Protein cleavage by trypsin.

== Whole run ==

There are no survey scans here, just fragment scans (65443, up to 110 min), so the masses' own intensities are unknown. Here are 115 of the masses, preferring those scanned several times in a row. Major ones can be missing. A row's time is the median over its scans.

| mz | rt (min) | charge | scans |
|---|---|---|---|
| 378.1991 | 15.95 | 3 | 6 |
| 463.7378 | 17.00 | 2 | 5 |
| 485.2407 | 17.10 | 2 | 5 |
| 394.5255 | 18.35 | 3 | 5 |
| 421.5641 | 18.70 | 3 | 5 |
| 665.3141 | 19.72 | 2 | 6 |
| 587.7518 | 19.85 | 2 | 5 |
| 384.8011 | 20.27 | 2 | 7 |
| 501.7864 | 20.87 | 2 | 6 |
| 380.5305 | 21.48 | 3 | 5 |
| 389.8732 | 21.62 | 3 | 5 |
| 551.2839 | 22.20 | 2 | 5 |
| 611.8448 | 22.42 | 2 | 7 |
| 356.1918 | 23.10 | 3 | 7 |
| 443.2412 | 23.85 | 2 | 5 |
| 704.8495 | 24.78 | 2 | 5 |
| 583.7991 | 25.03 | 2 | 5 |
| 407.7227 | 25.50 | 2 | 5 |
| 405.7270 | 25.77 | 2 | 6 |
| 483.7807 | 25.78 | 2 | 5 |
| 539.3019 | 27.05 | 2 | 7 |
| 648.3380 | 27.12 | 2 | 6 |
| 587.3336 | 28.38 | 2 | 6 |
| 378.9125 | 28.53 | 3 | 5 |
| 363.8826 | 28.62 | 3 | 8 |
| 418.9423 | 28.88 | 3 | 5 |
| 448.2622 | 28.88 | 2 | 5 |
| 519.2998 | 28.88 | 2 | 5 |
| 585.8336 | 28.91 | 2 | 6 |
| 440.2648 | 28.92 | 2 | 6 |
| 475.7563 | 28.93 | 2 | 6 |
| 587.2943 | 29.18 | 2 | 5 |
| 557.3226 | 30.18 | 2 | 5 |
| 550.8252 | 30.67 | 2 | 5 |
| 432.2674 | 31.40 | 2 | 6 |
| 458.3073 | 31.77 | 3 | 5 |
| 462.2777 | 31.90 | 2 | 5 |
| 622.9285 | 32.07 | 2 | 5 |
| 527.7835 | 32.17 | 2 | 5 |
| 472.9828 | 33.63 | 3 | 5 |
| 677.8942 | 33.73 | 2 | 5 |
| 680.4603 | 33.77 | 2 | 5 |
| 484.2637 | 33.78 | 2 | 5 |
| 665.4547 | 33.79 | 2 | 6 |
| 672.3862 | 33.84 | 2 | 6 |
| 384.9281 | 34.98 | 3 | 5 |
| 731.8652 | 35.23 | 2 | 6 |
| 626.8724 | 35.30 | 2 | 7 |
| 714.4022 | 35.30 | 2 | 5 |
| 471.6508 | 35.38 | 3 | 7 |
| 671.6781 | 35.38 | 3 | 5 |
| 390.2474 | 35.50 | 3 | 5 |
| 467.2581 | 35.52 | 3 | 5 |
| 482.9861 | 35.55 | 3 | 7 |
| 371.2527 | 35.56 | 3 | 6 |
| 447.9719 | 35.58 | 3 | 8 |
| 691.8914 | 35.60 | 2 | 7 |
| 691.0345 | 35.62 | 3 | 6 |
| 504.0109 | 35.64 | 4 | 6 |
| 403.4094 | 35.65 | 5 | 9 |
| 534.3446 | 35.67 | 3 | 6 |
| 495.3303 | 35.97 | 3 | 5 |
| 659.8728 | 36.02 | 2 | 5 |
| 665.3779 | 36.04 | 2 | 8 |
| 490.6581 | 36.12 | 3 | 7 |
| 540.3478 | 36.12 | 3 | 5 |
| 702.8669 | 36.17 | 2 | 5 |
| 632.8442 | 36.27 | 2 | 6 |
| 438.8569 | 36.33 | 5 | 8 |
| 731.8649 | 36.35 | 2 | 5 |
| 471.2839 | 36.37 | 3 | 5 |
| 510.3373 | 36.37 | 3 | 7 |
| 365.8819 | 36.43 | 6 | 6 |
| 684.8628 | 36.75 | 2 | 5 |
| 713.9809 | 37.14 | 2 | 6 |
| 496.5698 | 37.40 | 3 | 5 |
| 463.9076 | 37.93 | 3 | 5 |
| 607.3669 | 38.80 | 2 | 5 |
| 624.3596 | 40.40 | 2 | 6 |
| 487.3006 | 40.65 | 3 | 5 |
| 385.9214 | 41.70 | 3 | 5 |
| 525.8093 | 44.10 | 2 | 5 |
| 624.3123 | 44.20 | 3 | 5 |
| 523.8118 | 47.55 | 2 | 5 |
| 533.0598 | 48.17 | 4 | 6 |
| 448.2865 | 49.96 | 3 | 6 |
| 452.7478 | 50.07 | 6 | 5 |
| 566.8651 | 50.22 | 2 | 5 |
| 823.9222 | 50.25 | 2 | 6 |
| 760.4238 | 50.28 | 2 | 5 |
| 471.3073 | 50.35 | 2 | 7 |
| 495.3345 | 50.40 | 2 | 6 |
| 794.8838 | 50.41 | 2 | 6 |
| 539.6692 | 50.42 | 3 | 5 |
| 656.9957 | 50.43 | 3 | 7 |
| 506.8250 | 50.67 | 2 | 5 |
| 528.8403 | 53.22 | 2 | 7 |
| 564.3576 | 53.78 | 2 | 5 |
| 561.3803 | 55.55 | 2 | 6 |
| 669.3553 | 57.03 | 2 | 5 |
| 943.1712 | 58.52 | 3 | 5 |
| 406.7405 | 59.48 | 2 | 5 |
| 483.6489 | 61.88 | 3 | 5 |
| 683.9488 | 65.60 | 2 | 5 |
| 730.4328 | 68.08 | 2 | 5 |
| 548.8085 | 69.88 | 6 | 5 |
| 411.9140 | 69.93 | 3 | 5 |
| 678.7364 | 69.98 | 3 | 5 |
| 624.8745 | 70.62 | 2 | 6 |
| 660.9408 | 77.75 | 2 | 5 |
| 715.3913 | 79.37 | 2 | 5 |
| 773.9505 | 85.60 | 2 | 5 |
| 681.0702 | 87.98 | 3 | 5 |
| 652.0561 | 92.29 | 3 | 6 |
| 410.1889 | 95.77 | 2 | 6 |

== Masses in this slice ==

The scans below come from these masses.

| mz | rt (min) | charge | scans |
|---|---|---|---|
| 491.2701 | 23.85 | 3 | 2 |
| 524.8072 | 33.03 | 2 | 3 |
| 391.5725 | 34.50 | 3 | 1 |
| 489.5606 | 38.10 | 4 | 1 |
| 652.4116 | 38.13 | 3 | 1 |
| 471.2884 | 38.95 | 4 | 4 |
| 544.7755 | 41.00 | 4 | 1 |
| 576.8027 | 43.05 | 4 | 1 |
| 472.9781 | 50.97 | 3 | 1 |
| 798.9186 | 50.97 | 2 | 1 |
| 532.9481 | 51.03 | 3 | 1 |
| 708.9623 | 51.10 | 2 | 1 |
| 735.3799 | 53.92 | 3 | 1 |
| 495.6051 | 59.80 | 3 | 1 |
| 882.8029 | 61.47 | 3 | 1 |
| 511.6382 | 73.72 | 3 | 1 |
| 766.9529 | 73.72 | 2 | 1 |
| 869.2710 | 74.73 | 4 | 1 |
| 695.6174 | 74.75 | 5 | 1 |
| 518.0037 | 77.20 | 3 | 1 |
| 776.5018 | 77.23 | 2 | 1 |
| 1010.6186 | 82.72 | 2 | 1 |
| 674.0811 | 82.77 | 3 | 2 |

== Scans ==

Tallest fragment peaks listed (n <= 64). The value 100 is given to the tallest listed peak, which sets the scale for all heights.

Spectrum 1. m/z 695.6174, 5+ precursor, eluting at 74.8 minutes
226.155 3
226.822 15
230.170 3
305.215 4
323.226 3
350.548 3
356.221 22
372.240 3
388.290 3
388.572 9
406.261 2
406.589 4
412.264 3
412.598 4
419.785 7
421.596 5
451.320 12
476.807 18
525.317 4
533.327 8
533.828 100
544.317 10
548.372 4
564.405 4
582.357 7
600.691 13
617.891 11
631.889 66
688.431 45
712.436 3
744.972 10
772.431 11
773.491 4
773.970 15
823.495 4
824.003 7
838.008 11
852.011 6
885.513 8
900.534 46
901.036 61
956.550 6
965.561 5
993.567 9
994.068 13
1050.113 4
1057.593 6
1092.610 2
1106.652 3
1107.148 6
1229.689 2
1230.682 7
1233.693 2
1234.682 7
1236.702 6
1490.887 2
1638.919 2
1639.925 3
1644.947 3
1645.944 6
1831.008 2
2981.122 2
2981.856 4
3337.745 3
Top hit: [TMTpro]-TK[TMTpro]NNPVLIGEPGVGK[TMTpro]TAIVEGLAQR
Confidence in the match: secure
Marked peaks:
- 305.215: cleaved tag
- 406.261: b1
- 419.785: b2(2+)
- 476.807: b3(2+)
- 525.317: b4-17(2+)
- 533.828: b4(2+)
- 544.317: y5
- 582.357: b5(2+)
- 600.691: y15(3+)
- 631.889: b6(2+)
- 688.431: b7(2+)
- 744.972: b8(2+)
- 772.431: y7
- 773.491: b9(2+)
- 773.970: y12(2+)
- 823.495: y13(2+)
- 824.003: y13(2+) iso1
- 838.008: b10(2+)
- 852.011: y14(2+)
- 885.513: y8
- 900.534: y15(2+)
- 901.036: y15(2+) iso1
- 956.550: y9
- 993.567: y17(2+)
- 994.068: y17(2+) iso1
- 1050.113: y18(2+)
- 1057.593: y10
- 1106.652: y19(2+)
- 1107.148: y19(2+) iso1

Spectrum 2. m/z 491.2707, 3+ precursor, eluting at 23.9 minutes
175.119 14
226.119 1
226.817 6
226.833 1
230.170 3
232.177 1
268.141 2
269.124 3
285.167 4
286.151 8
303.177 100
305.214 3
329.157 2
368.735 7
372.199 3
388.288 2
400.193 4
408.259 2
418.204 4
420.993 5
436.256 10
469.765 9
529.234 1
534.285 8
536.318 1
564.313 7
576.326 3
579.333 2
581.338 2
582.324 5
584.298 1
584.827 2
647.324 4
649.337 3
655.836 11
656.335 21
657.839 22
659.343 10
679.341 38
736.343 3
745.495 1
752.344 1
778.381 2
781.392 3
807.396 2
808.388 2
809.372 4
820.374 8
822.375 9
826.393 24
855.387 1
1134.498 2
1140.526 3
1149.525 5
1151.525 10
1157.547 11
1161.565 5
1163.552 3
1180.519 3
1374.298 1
Top hit: [TMTpro]-NDSDK[TMTpro]ER
Confidence in the match: uncertain
Marked peaks:
- 175.119: y1
- 286.151: y2-18
- 305.214: cleaved tag
- 368.735: y3(2+)
- 469.765: y5(2+)
- 534.285: b2
- 584.827: b5(2+)
- 736.343: b4

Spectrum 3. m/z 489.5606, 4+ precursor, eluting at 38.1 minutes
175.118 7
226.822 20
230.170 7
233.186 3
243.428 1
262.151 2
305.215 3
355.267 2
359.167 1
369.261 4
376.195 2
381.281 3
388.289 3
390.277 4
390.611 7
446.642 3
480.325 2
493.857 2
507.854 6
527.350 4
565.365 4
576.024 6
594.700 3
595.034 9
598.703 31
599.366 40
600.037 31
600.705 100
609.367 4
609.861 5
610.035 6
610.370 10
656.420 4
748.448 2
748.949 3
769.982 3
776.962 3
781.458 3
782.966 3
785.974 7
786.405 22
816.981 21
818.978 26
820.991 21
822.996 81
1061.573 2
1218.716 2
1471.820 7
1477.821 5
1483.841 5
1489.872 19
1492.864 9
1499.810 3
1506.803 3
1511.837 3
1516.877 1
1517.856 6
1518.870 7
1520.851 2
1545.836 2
Top hit: [TMTpro]-K[TMTpro]K[TMTpro]PAEINSR
Confidence in the match: probable
Marked peaks:
- 175.118: y1
- 262.151: y2
- 305.215: cleaved tag
- 359.167: y3-17
- 369.261: b1(2+)
- 376.195: y3
- 390.611: b2(3+)
- 446.642: b4(3+)
- 527.350: b6(3+)
- 565.365: b7(3+)
- 609.861: y8(2+)
- 786.405: y7
- 1218.716: y8

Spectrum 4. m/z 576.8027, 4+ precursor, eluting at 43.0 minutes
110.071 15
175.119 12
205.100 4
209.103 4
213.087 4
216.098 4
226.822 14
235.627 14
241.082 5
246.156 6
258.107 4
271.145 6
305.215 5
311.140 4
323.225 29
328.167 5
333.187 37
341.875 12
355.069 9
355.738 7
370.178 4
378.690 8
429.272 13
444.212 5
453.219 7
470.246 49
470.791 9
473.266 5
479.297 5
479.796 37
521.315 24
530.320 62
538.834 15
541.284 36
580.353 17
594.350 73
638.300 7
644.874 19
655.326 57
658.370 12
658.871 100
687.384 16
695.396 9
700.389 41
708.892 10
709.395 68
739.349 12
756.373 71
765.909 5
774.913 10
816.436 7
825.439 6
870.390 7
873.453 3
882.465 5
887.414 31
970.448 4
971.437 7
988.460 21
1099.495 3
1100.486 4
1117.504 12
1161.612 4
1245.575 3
Top hit: unassigned

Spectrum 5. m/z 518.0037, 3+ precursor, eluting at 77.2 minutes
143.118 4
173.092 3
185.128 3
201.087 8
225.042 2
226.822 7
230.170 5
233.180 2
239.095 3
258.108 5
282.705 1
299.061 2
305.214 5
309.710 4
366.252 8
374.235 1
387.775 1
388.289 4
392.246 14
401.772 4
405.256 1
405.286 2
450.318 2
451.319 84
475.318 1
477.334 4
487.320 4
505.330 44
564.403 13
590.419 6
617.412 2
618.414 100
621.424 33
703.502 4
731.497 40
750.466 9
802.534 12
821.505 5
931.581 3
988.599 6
Top hit: [TMTpro]-SILLAEGIK[TMTpro]
Confidence in the match: secure
Marked peaks:
- 173.092: internal AE-28
- 185.128: internal LA
- 201.087: internal AE
- 258.108: internal AEG
- 282.705: y2(2+)
- 305.214: cleaved tag
- 392.246: b1
- 451.319: y1
- 477.334: a2
- 487.320: b2-18
- 505.330: b2
- 564.403: y2
- 590.419: a3
- 618.414: b3
- 621.424: y3
- 703.502: a4
- 731.497: b4
- 750.466: y4
- 802.534: b5
- 821.505: y5
- 931.581: b6
- 988.599: b7

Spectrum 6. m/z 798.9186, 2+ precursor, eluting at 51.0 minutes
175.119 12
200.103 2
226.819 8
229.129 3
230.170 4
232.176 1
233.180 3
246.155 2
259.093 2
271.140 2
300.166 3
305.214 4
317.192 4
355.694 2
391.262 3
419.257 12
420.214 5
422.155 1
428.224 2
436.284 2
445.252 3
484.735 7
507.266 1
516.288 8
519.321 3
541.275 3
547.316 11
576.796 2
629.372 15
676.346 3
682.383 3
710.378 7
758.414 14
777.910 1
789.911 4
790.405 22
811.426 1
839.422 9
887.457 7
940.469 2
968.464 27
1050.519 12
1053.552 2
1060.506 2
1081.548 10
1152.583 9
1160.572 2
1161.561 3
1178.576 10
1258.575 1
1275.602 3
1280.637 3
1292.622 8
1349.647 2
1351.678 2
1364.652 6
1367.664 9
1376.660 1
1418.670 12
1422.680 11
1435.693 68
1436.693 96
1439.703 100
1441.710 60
Top hit: [TMTpro]-NQYEEIAQAAR
Confidence in the match: secure
Marked peaks:
- 175.119: y1
- 229.129: y2-17
- 246.155: y2
- 271.140: internal AQA
- 300.166: y3-17
- 305.214: cleaved tag
- 317.192: y3
- 391.262: a1
- 419.257: b1
- 422.155: internal YEE
- 428.224: y4-17
- 445.252: y4
- 516.288: y5
- 519.321: a2
- 547.316: b2
- 629.372: y6
- 682.383: a3
- 710.378: b3
- 758.414: y7
- 789.911: prec-18(2+)
- 790.405: prec-17(2+)
- 811.426: a4
- 839.422: b4
- 887.457: y8
- 940.469: a5
- 968.464: b5
- 1050.519: y9
- 1053.552: a6
- 1081.548: b6
- 1152.583: b7
- 1160.572: y10-18
- 1161.561: y10-17
- 1178.576: y10
- 1280.637: b8
- 1351.678: b9

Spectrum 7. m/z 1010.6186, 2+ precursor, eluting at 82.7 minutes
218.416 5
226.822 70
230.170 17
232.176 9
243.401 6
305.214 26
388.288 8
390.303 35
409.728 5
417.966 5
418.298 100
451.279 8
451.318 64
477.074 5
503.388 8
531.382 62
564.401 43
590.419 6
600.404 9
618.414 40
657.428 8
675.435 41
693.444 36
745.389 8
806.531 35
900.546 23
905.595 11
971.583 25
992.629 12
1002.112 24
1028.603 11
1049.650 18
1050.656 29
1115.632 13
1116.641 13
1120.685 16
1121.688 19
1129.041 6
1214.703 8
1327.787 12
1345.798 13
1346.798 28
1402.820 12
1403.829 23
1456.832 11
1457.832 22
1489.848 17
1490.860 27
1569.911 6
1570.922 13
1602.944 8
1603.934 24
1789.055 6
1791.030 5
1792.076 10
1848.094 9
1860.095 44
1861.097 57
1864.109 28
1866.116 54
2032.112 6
Top hit: [TMTpro]-ILSGPQAGSVLELK[TMTpro]
Confidence in the match: secure
Marked peaks:
- 305.214: cleaved tag
- 390.303: a1
- 418.298: b1
- 451.318: y1
- 503.388: a2
- 531.382: b2
- 564.401: y2
- 590.419: a3
- 600.404: b3-18
- 618.414: b3
- 657.428: b4-18
- 675.435: b4
- 693.444: y3
- 806.531: y4
- 900.546: b6
- 905.595: y5
- 971.583: b7
- 992.629: y6
- 1028.603: b8
- 1049.650: y7
- 1115.632: b9
- 1116.641: b9 iso1
- 1120.685: y8
- 1121.688: y8 iso1
- 1214.703: b10
- 1327.787: b11
- 1345.798: y10
- 1402.820: y11
- 1456.832: b12
- 1489.848: y12
- 1490.860: y12 iso1
- 1569.911: b13
- 1602.944: y13

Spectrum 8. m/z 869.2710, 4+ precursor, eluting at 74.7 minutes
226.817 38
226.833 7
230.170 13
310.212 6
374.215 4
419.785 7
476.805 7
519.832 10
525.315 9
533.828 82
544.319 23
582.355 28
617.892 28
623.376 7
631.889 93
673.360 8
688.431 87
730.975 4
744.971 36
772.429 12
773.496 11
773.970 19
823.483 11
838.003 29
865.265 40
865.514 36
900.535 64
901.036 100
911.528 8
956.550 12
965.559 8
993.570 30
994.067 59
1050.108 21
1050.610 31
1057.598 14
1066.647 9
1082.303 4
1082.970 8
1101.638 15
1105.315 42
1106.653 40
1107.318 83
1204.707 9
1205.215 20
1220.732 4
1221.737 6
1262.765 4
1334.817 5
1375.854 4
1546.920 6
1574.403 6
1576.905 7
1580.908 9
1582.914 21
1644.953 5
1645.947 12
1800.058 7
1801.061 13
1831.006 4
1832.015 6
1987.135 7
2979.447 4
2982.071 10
Same neutral mass as scan 1, in a different charge state and at about the same time. The peaks in common include scan 1's y7, y9, y10, y12(2+), y15(2+), y17(2+), y18(2+) and y19(2+).
Top hit: [TMTpro]-TK[TMTpro]NNPVLIGEPGVGK[TMTpro]TAIVEGLAQR
Confidence in the match: secure
Marked peaks:
- 310.212: internal PVL
- 374.215: y3
- 419.785: b2(2+)
- 476.805: b3(2+)
- 525.315: b4-17(2+)
- 533.828: b4(2+)
- 544.319: y5
- 582.355: b5(2+)
- 623.376: b6-17(2+)
- 631.889: b6(2+)
- 673.360: y6
- 688.431: b7(2+)
- 744.971: b8(2+)
- 772.429: y7
- 773.970: y12(2+)
- 838.003: b10(2+)
- 900.535: y15(2+)
- 901.036: y15(2+) iso1
- 956.550: y9
- 993.570: y17(2+)
- 994.067: y17(2+) iso1
- 1050.108: y18(2+)
- 1050.610: y18(2+) iso1
- 1057.598: y10
- 1066.647: b4
- 1106.653: y19(2+)
- 1204.707: y21(2+)
- 1205.215: y21(2+) iso1
- 1262.765: b6
- 1375.854: b7
- 1546.920: y12
- 1800.058: y15
- 1801.061: y15 iso1

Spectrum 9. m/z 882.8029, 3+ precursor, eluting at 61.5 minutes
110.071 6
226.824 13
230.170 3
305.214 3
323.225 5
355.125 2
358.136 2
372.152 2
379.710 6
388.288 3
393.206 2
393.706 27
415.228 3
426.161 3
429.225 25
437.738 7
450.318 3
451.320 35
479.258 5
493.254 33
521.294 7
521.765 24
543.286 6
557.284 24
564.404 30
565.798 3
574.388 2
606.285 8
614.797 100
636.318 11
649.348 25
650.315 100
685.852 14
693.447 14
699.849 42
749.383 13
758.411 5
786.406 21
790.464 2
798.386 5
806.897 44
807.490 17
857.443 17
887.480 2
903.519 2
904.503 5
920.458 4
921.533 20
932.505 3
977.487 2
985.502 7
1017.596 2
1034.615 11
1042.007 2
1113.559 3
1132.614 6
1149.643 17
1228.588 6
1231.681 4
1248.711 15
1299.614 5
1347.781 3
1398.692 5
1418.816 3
Top hit: [TMTpro]-SEQHAQGADAVVDLNNELK[TMTpro]
Confidence in the match: secure
Marked peaks:
- 110.071: imm H
- 305.214: cleaved tag
- 358.136: internal NNE
- 372.152: internal QGAD
- 393.706: b4(2+)
- 429.225: b5(2+)
- 451.320: y1
- 493.254: b6(2+)
- 521.294: b2
- 521.765: b7(2+)
- 557.284: b8(2+)
- 564.404: y2
- 606.285: b9-17(2+)
- 614.797: b9(2+)
- 649.348: b3
- 650.315: b10(2+)
- 693.447: y3
- 699.849: b11(2+)
- 749.383: b12(2+)
- 758.411: a4
- 786.406: b4
- 790.464: y4-17
- 798.386: b13-17(2+)
- 806.897: b13(2+)
- 807.490: y4
- 857.443: b5
- 903.519: y5-18
- 904.503: y5-17
- 920.458: b15(2+)
- 921.533: y5
- 977.487: b16(2+)
- 985.502: b6
- 1017.596: y6-17
- 1034.615: y6
- 1042.007: b17(2+)
- 1113.559: b8
- 1132.614: y7-17
- 1149.643: y7
- 1228.588: b9
- 1231.681: y8-17
- 1248.711: y8
- 1299.614: b10
- 1347.781: y9
- 1398.692: b11
- 1418.816: y10

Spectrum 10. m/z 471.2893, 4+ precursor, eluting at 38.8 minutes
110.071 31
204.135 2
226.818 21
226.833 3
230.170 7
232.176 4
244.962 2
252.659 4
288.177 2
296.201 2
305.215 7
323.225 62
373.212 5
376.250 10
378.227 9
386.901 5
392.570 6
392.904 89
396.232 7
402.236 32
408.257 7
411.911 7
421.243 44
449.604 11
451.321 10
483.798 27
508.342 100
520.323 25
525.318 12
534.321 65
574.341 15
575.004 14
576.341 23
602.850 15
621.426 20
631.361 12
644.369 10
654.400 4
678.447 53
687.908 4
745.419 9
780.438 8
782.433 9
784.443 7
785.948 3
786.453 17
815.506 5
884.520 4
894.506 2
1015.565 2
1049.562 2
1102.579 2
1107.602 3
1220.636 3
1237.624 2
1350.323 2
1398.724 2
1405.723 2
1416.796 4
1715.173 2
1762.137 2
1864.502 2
Top hit: no confident match

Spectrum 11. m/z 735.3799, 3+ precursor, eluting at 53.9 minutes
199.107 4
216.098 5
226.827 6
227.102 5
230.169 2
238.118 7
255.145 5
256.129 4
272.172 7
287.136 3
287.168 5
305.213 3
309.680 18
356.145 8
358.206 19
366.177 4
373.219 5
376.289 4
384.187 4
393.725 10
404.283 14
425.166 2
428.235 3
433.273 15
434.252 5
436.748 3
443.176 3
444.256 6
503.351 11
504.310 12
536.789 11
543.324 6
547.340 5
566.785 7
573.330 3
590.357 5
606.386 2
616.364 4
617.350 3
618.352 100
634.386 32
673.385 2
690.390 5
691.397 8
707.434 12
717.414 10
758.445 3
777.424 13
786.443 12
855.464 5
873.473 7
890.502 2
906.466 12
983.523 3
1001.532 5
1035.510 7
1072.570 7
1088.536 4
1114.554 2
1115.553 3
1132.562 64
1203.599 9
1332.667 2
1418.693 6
Top hit: [TMTpro]-QANPASQAPEESFVATPR
Confidence in the match: secure
Marked peaks:
- 199.107: internal TP
- 216.098: internal SQ
- 227.102: internal PE
- 238.118: internal PAS-18
- 255.145: y2-17
- 256.129: internal PAS
- 272.172: y2
- 287.136: internal ASQ
- 305.213: cleaved tag
- 356.145: internal PEE
- 373.219: y3
- 384.187: internal PASQ
- 433.273: b1
- 443.176: internal PEES
- 444.256: y4
- 504.310: b2
- 543.324: y5
- 566.785: y10(2+)
- 590.357: a3
- 618.352: b3
- 690.390: y6
- 758.445: a5
- 777.424: y7
- 786.443: b5
- 855.464: b6-18
- 873.473: b6
- 906.466: y8
- 983.523: b7-18
- 1001.532: b7
- 1035.510: y9
- 1072.570: b8
- 1114.554: y10-18
- 1115.553: y10-18 iso1
- 1132.562: y10
- 1203.599: y11
- 1418.693: y13

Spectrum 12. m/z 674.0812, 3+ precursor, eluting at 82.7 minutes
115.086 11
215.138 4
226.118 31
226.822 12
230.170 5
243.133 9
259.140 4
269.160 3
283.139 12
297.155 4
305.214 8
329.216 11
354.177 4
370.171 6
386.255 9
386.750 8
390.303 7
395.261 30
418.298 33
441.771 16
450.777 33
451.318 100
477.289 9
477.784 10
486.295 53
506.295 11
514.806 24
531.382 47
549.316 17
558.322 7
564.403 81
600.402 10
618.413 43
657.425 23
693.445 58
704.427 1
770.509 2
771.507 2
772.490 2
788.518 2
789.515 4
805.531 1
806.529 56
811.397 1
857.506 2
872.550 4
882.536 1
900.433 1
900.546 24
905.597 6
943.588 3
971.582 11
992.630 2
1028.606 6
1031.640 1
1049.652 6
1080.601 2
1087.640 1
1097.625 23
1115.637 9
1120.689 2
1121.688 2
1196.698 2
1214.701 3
The same neutral mass as scan 7, in a different charge state and at about the same time. The peaks in common include scan 7's y1, y2, y3, y4, y5, y6, y7 and y8.
Top hit: [TMTpro]-ILSGPQAGSVLELK[TMTpro]
Confidence in the match: secure
Marked peaks:
- 215.138: internal LE-28
- 226.118: internal PQ
- 243.133: internal LE
- 283.139: internal GPQ
- 297.155: internal PQA
- 305.214: cleaved tag
- 354.177: internal GPQA
- 370.171: internal SGPQ
- 390.303: a1
- 418.298: b1
- 451.318: y1
- 531.382: b2
- 564.403: y2
- 600.402: b3-18
- 618.413: b3
- 657.425: b4-18
- 693.445: y3
- 772.490: b5
- 788.518: y4-18
- 806.529: y4
- 872.550: a6
- 882.536: b6-18
- 900.546: b6
- 905.597: y5
- 943.588: a7
- 971.582: b7
- 992.630: y6
- 1028.606: b8
- 1031.640: y7-18
- 1049.652: y7
- 1087.640: a9
- 1097.625: b9-18
- 1115.637: b9
- 1120.689: y8
- 1121.688: y8 iso1
- 1196.698: b10-18
- 1214.701: b10

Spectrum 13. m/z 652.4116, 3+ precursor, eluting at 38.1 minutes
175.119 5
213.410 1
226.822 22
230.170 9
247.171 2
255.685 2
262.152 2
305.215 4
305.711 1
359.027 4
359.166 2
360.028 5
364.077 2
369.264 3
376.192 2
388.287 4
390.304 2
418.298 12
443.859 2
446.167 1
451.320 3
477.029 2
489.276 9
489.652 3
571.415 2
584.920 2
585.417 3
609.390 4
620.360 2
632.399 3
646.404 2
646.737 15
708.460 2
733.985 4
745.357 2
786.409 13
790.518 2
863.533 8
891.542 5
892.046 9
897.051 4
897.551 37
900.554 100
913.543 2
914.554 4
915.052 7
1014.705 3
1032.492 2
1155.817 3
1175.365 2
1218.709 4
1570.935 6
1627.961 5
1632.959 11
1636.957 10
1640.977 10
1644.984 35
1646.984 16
The same neutral mass as scan 3, at another charge and at about the same time. The peaks in common include that scan's b1(2+), y1, y2, y3, y7 and y8.
Top hit: [TMTpro]-K[TMTpro]K[TMTpro]PAEINSR
Confidence in the match: probable
Marked peaks:
- 175.119: y1
- 262.152: y2
- 305.215: cleaved tag
- 359.166: y3-17
- 369.264: b1(2+)
- 376.192: y3
- 489.276: y4
- 585.417: b2(2+)
- 646.404: prec-18(3+)
- 646.737: prec-17(3+)
- 733.985: b5(2+)
- 786.409: y7
- 790.518: b6(2+)
- 1218.709: y8

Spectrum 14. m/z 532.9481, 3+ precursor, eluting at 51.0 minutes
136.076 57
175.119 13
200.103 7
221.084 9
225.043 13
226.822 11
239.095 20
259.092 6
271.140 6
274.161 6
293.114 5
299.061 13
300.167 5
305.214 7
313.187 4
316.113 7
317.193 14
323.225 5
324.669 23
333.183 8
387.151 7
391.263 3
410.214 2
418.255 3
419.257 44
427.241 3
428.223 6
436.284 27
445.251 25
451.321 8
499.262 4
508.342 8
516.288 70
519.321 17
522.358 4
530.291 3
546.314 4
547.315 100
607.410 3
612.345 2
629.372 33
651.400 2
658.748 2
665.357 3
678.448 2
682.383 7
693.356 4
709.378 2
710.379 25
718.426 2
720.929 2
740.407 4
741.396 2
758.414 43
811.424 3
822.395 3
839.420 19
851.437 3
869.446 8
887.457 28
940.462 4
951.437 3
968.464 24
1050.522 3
The same neutral mass as scan 6, in a different charge state and at about the same time. The peaks in common include that scan's y1, y3, y4, y5, y6, y7, y8 and y9.
Top hit: [TMTpro]-NQYEEIAQAAR
Confidence in the match: secure
Marked peaks:
- 136.076: imm Y
- 175.119: y1
- 200.103: internal AQ
- 259.092: internal EE
- 271.140: internal AQA
- 293.114: internal YE
- 300.167: y3-17
- 305.214: cleaved tag
- 313.187: internal IAQ
- 317.193: y3
- 391.263: a1
- 419.257: b1
- 427.241: y4-18
- 428.223: y4-17
- 445.251: y4
- 499.262: y5-17
- 516.288: y5
- 519.321: a2
- 530.291: b2-17
- 547.315: b2
- 612.345: y6-17
- 629.372: y6
- 682.383: a3
- 693.356: b3-17
- 710.379: b3
- 740.407: y7-18
- 741.396: y7-17
- 758.414: y7
- 811.424: a4
- 822.395: b4-17
- 839.420: b4
- 869.446: y8-18
- 887.457: y8
- 940.462: a5
- 951.437: b5-17
- 968.464: b5
- 1050.522: y9

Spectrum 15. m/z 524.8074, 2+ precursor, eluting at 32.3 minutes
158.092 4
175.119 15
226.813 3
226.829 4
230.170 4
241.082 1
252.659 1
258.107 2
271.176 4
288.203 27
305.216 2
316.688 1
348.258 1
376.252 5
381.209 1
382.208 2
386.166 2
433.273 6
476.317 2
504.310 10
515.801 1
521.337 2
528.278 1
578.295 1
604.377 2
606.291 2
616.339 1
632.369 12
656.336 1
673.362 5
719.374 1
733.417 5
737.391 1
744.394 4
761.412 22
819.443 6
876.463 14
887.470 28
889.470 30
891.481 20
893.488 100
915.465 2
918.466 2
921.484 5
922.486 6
Top hit: [TMTpro]-AGAQELR
Confidence in the match: secure
Marked peaks:
- 158.092: y1-17
- 175.119: y1
- 271.176: y2-17
- 288.203: y2
- 305.216: cleaved tag
- 348.258: a1
- 376.252: b1
- 386.166: internal GAQE
- 433.273: b2
- 476.317: a3
- 504.310: b3
- 515.801: prec-18(2+)
- 528.278: y4-17
- 604.377: a4
- 616.339: y5
- 632.369: b4
- 656.336: y6-17
- 673.362: y6
- 733.417: a5
- 761.412: b5

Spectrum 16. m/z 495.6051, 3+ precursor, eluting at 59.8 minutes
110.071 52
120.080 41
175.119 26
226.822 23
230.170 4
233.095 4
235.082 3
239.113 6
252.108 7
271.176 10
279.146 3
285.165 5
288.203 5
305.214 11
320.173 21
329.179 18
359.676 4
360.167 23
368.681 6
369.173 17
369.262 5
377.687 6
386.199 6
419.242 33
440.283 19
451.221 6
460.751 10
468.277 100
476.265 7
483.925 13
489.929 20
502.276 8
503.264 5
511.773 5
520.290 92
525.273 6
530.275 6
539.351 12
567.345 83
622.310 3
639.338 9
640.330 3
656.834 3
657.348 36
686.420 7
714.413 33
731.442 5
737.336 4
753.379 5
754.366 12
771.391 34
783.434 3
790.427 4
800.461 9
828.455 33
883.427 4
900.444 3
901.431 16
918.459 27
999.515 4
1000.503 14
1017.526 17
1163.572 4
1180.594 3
Top hit: [TMTpro]-YVFNHTMLR
Confidence in the match: secure
Marked peaks:
- 110.071: imm H
- 120.080: imm F
- 175.119: y1
- 233.095: internal TM
- 239.113: internal HT
- 252.108: internal NH
- 271.176: y2-17
- 288.203: y2
- 305.214: cleaved tag
- 320.173: y5-18(2+)
- 329.179: y5(2+)
- 377.687: y6-17(2+)
- 386.199: y6(2+)
- 419.242: y3
- 440.283: a1
- 451.221: y7-17(2+)
- 468.277: b1
- 489.929: prec-17(3+)
- 502.276: y4-18
- 503.264: y4-17
- 520.290: y4
- 525.273: b6-17(2+)
- 539.351: a2
- 567.345: b2
- 639.338: y5-18
- 657.348: y5
- 686.420: a3
- 714.413: b3
- 753.379: y6-18
- 754.366: y6-17
- 771.391: y6
- 800.461: a4
- 828.455: b4
- 900.444: y7-18
- 901.431: y7-17
- 918.459: y7
- 999.515: y8-18
- 1000.503: y8-17
- 1017.526: y8

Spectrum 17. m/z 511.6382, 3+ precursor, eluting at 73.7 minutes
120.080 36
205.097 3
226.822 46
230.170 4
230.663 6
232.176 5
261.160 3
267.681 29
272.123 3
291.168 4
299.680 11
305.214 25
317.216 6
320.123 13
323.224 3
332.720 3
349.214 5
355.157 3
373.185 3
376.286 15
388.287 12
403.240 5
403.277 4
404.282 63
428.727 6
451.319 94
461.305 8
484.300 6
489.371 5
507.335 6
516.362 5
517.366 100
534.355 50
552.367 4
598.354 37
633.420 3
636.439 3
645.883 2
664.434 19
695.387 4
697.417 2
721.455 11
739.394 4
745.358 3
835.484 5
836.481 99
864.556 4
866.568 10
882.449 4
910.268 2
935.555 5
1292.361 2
Top hit: [TMTpro]-VLFGDVM[Oxidation]K[TMTpro]
Confidence in the match: secure
Marked peaks:
- 120.080: imm F
- 205.097: internal FG
- 261.160: internal LF
- 267.681: y2-64(2+)
- 272.123: internal GDV
- 291.168: y2-17(2+)
- 299.680: y2(2+)
- 305.214: cleaved tag
- 317.216: y3-64(2+)
- 320.123: internal FGD
- 349.214: y3(2+)
- 376.286: a1
- 404.282: b1
- 451.319: y1
- 489.371: a2
- 517.366: b2
- 534.355: y2-64
- 598.354: y2
- 633.420: y3-64
- 636.439: a3
- 664.434: b3
- 697.417: y3
- 721.455: b4
- 836.481: b5
- 935.555: b6

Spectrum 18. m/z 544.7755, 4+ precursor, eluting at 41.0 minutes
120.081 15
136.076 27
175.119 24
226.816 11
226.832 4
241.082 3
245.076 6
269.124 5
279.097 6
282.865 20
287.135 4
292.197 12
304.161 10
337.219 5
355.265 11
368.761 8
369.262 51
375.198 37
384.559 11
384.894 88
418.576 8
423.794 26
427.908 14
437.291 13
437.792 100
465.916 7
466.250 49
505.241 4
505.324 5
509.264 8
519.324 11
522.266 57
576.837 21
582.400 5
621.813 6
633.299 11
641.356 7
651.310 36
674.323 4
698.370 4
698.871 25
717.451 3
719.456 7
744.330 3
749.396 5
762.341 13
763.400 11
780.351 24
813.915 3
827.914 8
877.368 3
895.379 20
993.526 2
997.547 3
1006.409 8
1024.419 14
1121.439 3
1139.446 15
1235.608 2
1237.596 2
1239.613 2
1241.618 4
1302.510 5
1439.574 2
Top hit: [TMTpro]-K[TMTpro]HYDEDEEFAER
Confidence in the match: secure
Marked peaks:
- 120.081: imm F
- 136.076: imm Y
- 175.119: y1
- 245.076: internal DE
- 279.097: internal YD
- 287.135: y2-17
- 292.197: b2(3+)
- 304.161: y2
- 369.262: b1(2+)
- 375.198: y3
- 384.894: b4(3+)
- 427.908: b5(3+)
- 437.792: b2(2+)
- 466.250: b6(3+)
- 505.241: y4-17
- 509.264: b7(3+)
- 519.324: b3(2+)
- 522.266: y4
- 576.837: b4(2+)
- 633.299: y5-18
- 641.356: b5(2+)
- 651.310: y5
- 698.871: b6(2+)
- 762.341: y6-18
- 763.400: b7(2+)
- 780.351: y6
- 827.914: b8(2+)
- 877.368: y7-18
- 895.379: y7
- 1006.409: y8-18
- 1024.419: y8
- 1121.439: y9-18
- 1139.446: y9
- 1302.510: y10
- 1439.574: y11

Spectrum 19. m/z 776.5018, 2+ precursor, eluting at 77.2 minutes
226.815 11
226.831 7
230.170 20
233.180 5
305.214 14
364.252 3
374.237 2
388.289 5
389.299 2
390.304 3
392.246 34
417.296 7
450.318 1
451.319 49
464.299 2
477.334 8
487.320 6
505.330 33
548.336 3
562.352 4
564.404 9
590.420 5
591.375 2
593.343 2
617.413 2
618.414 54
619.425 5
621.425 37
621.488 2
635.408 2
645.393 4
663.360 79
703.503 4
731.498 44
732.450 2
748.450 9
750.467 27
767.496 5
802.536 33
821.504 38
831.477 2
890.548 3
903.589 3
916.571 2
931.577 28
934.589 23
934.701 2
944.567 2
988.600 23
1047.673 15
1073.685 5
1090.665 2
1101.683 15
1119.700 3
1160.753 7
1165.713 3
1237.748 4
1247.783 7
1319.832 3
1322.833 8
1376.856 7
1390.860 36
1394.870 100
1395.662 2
The same neutral mass as scan 5, in a different charge state and at about the same time. The peaks in common include scan 5's b5, b6, b7, y1, y2, y3, y4 and y5.
Top hit: [TMTpro]-SILLAEGIK[TMTpro]
Confidence in the match: secure
Marked peaks:
- 305.214: cleaved tag
- 364.252: a1
- 392.246: b1
- 451.319: y1
- 477.334: a2
- 487.320: b2-18
- 505.330: b2
- 564.404: y2
- 590.420: a3
- 618.414: b3
- 621.425: y3
- 703.503: a4
- 731.498: b4
- 732.450: y4-18
- 750.467: y4
- 767.496: prec-18(2+)
- 802.536: b5
- 821.504: y5
- 903.589: a6
- 916.571: y6-18
- 931.577: b6
- 934.589: y6
- 988.600: b7
- 1047.673: y7
- 1073.685: a8
- 1101.683: b8
- 1160.753: y8

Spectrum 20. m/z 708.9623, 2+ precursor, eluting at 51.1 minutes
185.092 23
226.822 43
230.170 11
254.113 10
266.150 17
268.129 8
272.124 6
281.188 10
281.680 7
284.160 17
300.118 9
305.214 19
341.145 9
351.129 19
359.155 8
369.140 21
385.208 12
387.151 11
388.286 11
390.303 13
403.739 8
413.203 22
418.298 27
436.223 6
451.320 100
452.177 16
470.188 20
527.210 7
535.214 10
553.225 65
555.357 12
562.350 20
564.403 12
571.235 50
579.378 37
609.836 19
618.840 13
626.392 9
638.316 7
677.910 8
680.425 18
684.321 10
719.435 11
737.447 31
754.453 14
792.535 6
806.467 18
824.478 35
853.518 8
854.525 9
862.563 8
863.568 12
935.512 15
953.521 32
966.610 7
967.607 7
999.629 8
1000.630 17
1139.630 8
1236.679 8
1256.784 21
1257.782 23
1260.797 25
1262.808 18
Top hit: [TMTpro]-IHAQVLK[TMTpro]
Confidence in the match: secure
Marked peaks:
- 305.214: cleaved tag
- 390.303: a1
- 418.298: b1
- 451.320: y1
- 555.357: b2
- 564.403: y2
- 626.392: b3
- 754.453: b4
- 853.518: b5
- 862.563: y5
- 966.610: b6
- 967.607: b6 iso1
- 999.629: y6

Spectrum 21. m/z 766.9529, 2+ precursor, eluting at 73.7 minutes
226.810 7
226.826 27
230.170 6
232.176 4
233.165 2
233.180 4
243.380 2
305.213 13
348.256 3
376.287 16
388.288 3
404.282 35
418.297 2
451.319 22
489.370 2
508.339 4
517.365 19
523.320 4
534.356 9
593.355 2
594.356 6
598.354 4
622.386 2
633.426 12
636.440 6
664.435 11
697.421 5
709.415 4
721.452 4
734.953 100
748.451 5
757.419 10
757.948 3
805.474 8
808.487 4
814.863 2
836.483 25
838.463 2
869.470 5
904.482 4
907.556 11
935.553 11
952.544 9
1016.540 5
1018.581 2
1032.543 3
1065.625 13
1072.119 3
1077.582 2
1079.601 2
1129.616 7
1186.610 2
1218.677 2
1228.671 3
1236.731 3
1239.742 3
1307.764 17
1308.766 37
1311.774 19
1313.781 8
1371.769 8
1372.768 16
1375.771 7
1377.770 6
Same neutral mass as scan 17, in a different charge state and at about the same time. Shared peaks include scan 17's b2, b3, b4, b5, b6, y1, y2 and y3.
Top hit: [TMTpro]-VLFGDVM[Oxidation]K[TMTpro]
Confidence in the match: secure
Marked peaks:
- 305.213: cleaved tag
- 376.287: a1
- 404.282: b1
- 451.319: y1
- 489.370: a2
- 517.365: b2
- 534.356: y2-64
- 598.354: y2
- 633.426: y3-64
- 636.440: a3
- 664.435: b3
- 697.421: y3
- 721.452: b4
- 734.953: prec-64(2+)
- 748.451: y4-64
- 757.948: prec-18(2+)
- 805.474: y5-64
- 808.487: a5
- 836.483: b5
- 869.470: y5
- 907.556: a6
- 935.553: b6
- 952.544: y6-64
- 1016.540: y6
- 1018.581: b7-64
- 1065.625: y7-64
- 1129.616: y7
Probably co-isolated: [TMTpro]-FAAYFQQGNMESNGK[TMTpro], charge 3, m/z 767.39; its peaks: y2 508.339, b2 523.320, b3 594.356, y3 622.386, y4 709.415, b4 757.419, b5 904.482, b6 1032.543

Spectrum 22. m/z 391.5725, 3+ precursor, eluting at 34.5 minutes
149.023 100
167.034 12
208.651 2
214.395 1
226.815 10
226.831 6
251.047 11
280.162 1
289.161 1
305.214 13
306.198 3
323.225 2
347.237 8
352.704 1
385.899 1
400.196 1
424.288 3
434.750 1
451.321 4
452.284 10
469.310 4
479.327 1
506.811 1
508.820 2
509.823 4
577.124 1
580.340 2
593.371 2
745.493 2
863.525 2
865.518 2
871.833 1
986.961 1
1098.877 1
Top hit: none found

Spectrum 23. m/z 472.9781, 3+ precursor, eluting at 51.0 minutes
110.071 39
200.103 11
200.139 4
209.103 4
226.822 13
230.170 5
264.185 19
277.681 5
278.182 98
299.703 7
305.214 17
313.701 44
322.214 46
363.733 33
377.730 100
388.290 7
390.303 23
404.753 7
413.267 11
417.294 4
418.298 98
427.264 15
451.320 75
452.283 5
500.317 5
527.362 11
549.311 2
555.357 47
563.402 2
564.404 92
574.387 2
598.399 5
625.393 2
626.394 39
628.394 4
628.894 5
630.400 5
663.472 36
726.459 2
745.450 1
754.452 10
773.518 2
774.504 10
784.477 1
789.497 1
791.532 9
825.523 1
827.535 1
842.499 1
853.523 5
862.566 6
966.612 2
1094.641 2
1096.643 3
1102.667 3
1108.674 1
Same neutral mass as scan 20, in a different charge state and at about the same time. The peaks in common include scan 20's b2, b3, b4, b5, b6, y1, y2 and y5.
Top hit: [TMTpro]-IHAQVLK[TMTpro]
Confidence in the match: secure
Marked peaks:
- 110.071: imm H
- 200.103: internal AQ
- 209.103: internal HA
- 278.182: b2(2+)
- 305.214: cleaved tag
- 313.701: b3(2+)
- 377.730: b4(2+)
- 390.303: a1
- 418.298: b1
- 427.264: b5(2+)
- 451.320: y1
- 500.317: y6(2+)
- 527.362: a2
- 555.357: b2
- 564.404: y2
- 598.399: a3
- 626.394: b3
- 663.472: y3
- 726.459: a4
- 754.452: b4
- 773.518: y4-18
- 774.504: y4-17
- 791.532: y4
- 825.523: a5
- 853.523: b5
- 862.566: y5
- 966.612: b6

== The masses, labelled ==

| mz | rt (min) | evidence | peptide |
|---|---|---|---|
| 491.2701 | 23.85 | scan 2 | [TMTpro]-NDSDK[TMTpro]ER (only a guess) |
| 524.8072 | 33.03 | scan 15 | [TMTpro]-AGAQELR |
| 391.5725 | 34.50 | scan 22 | unknown |
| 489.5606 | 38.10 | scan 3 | [TMTpro]-K[TMTpro]K[TMTpro]PAEINSR |
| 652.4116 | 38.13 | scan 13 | [TMTpro]-K[TMTpro]K[TMTpro]PAEINSR |
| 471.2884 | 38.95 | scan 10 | unknown |
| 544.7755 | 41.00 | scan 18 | [TMTpro]-K[TMTpro]HYDEDEEFAER |
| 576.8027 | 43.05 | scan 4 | unknown |
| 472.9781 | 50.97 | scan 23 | [TMTpro]-IHAQVLK[TMTpro] |
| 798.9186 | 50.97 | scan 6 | [TMTpro]-NQYEEIAQAAR |
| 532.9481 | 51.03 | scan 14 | [TMTpro]-NQYEEIAQAAR |
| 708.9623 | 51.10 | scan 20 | [TMTpro]-IHAQVLK[TMTpro] |
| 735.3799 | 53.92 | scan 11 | [TMTpro]-QANPASQAPEESFVATPR |
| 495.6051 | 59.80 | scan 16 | [TMTpro]-YVFNHTMLR |
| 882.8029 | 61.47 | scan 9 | [TMTpro]-SEQHAQGADAVVDLNNELK[TMTpro] |
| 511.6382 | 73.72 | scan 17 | [TMTpro]-VLFGDVM[Oxidation]K[TMTpro] |
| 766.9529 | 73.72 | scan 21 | [TMTpro]-VLFGDVM[Oxidation]K[TMTpro] |
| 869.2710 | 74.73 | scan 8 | [TMTpro]-TK[TMTpro]NNPVLIGEPGVGK[TMTpro]TAIVEGLAQR |
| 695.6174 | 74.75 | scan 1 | [TMTpro]-TK[TMTpro]NNPVLIGEPGVGK[TMTpro]TAIVEGLAQR |
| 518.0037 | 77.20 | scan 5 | [TMTpro]-SILLAEGIK[TMTpro] |
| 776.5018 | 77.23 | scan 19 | [TMTpro]-SILLAEGIK[TMTpro] |
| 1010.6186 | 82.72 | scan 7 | [TMTpro]-ILSGPQAGSVLELK[TMTpro] |
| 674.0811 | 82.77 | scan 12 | [TMTpro]-ILSGPQAGSVLELK[TMTpro] |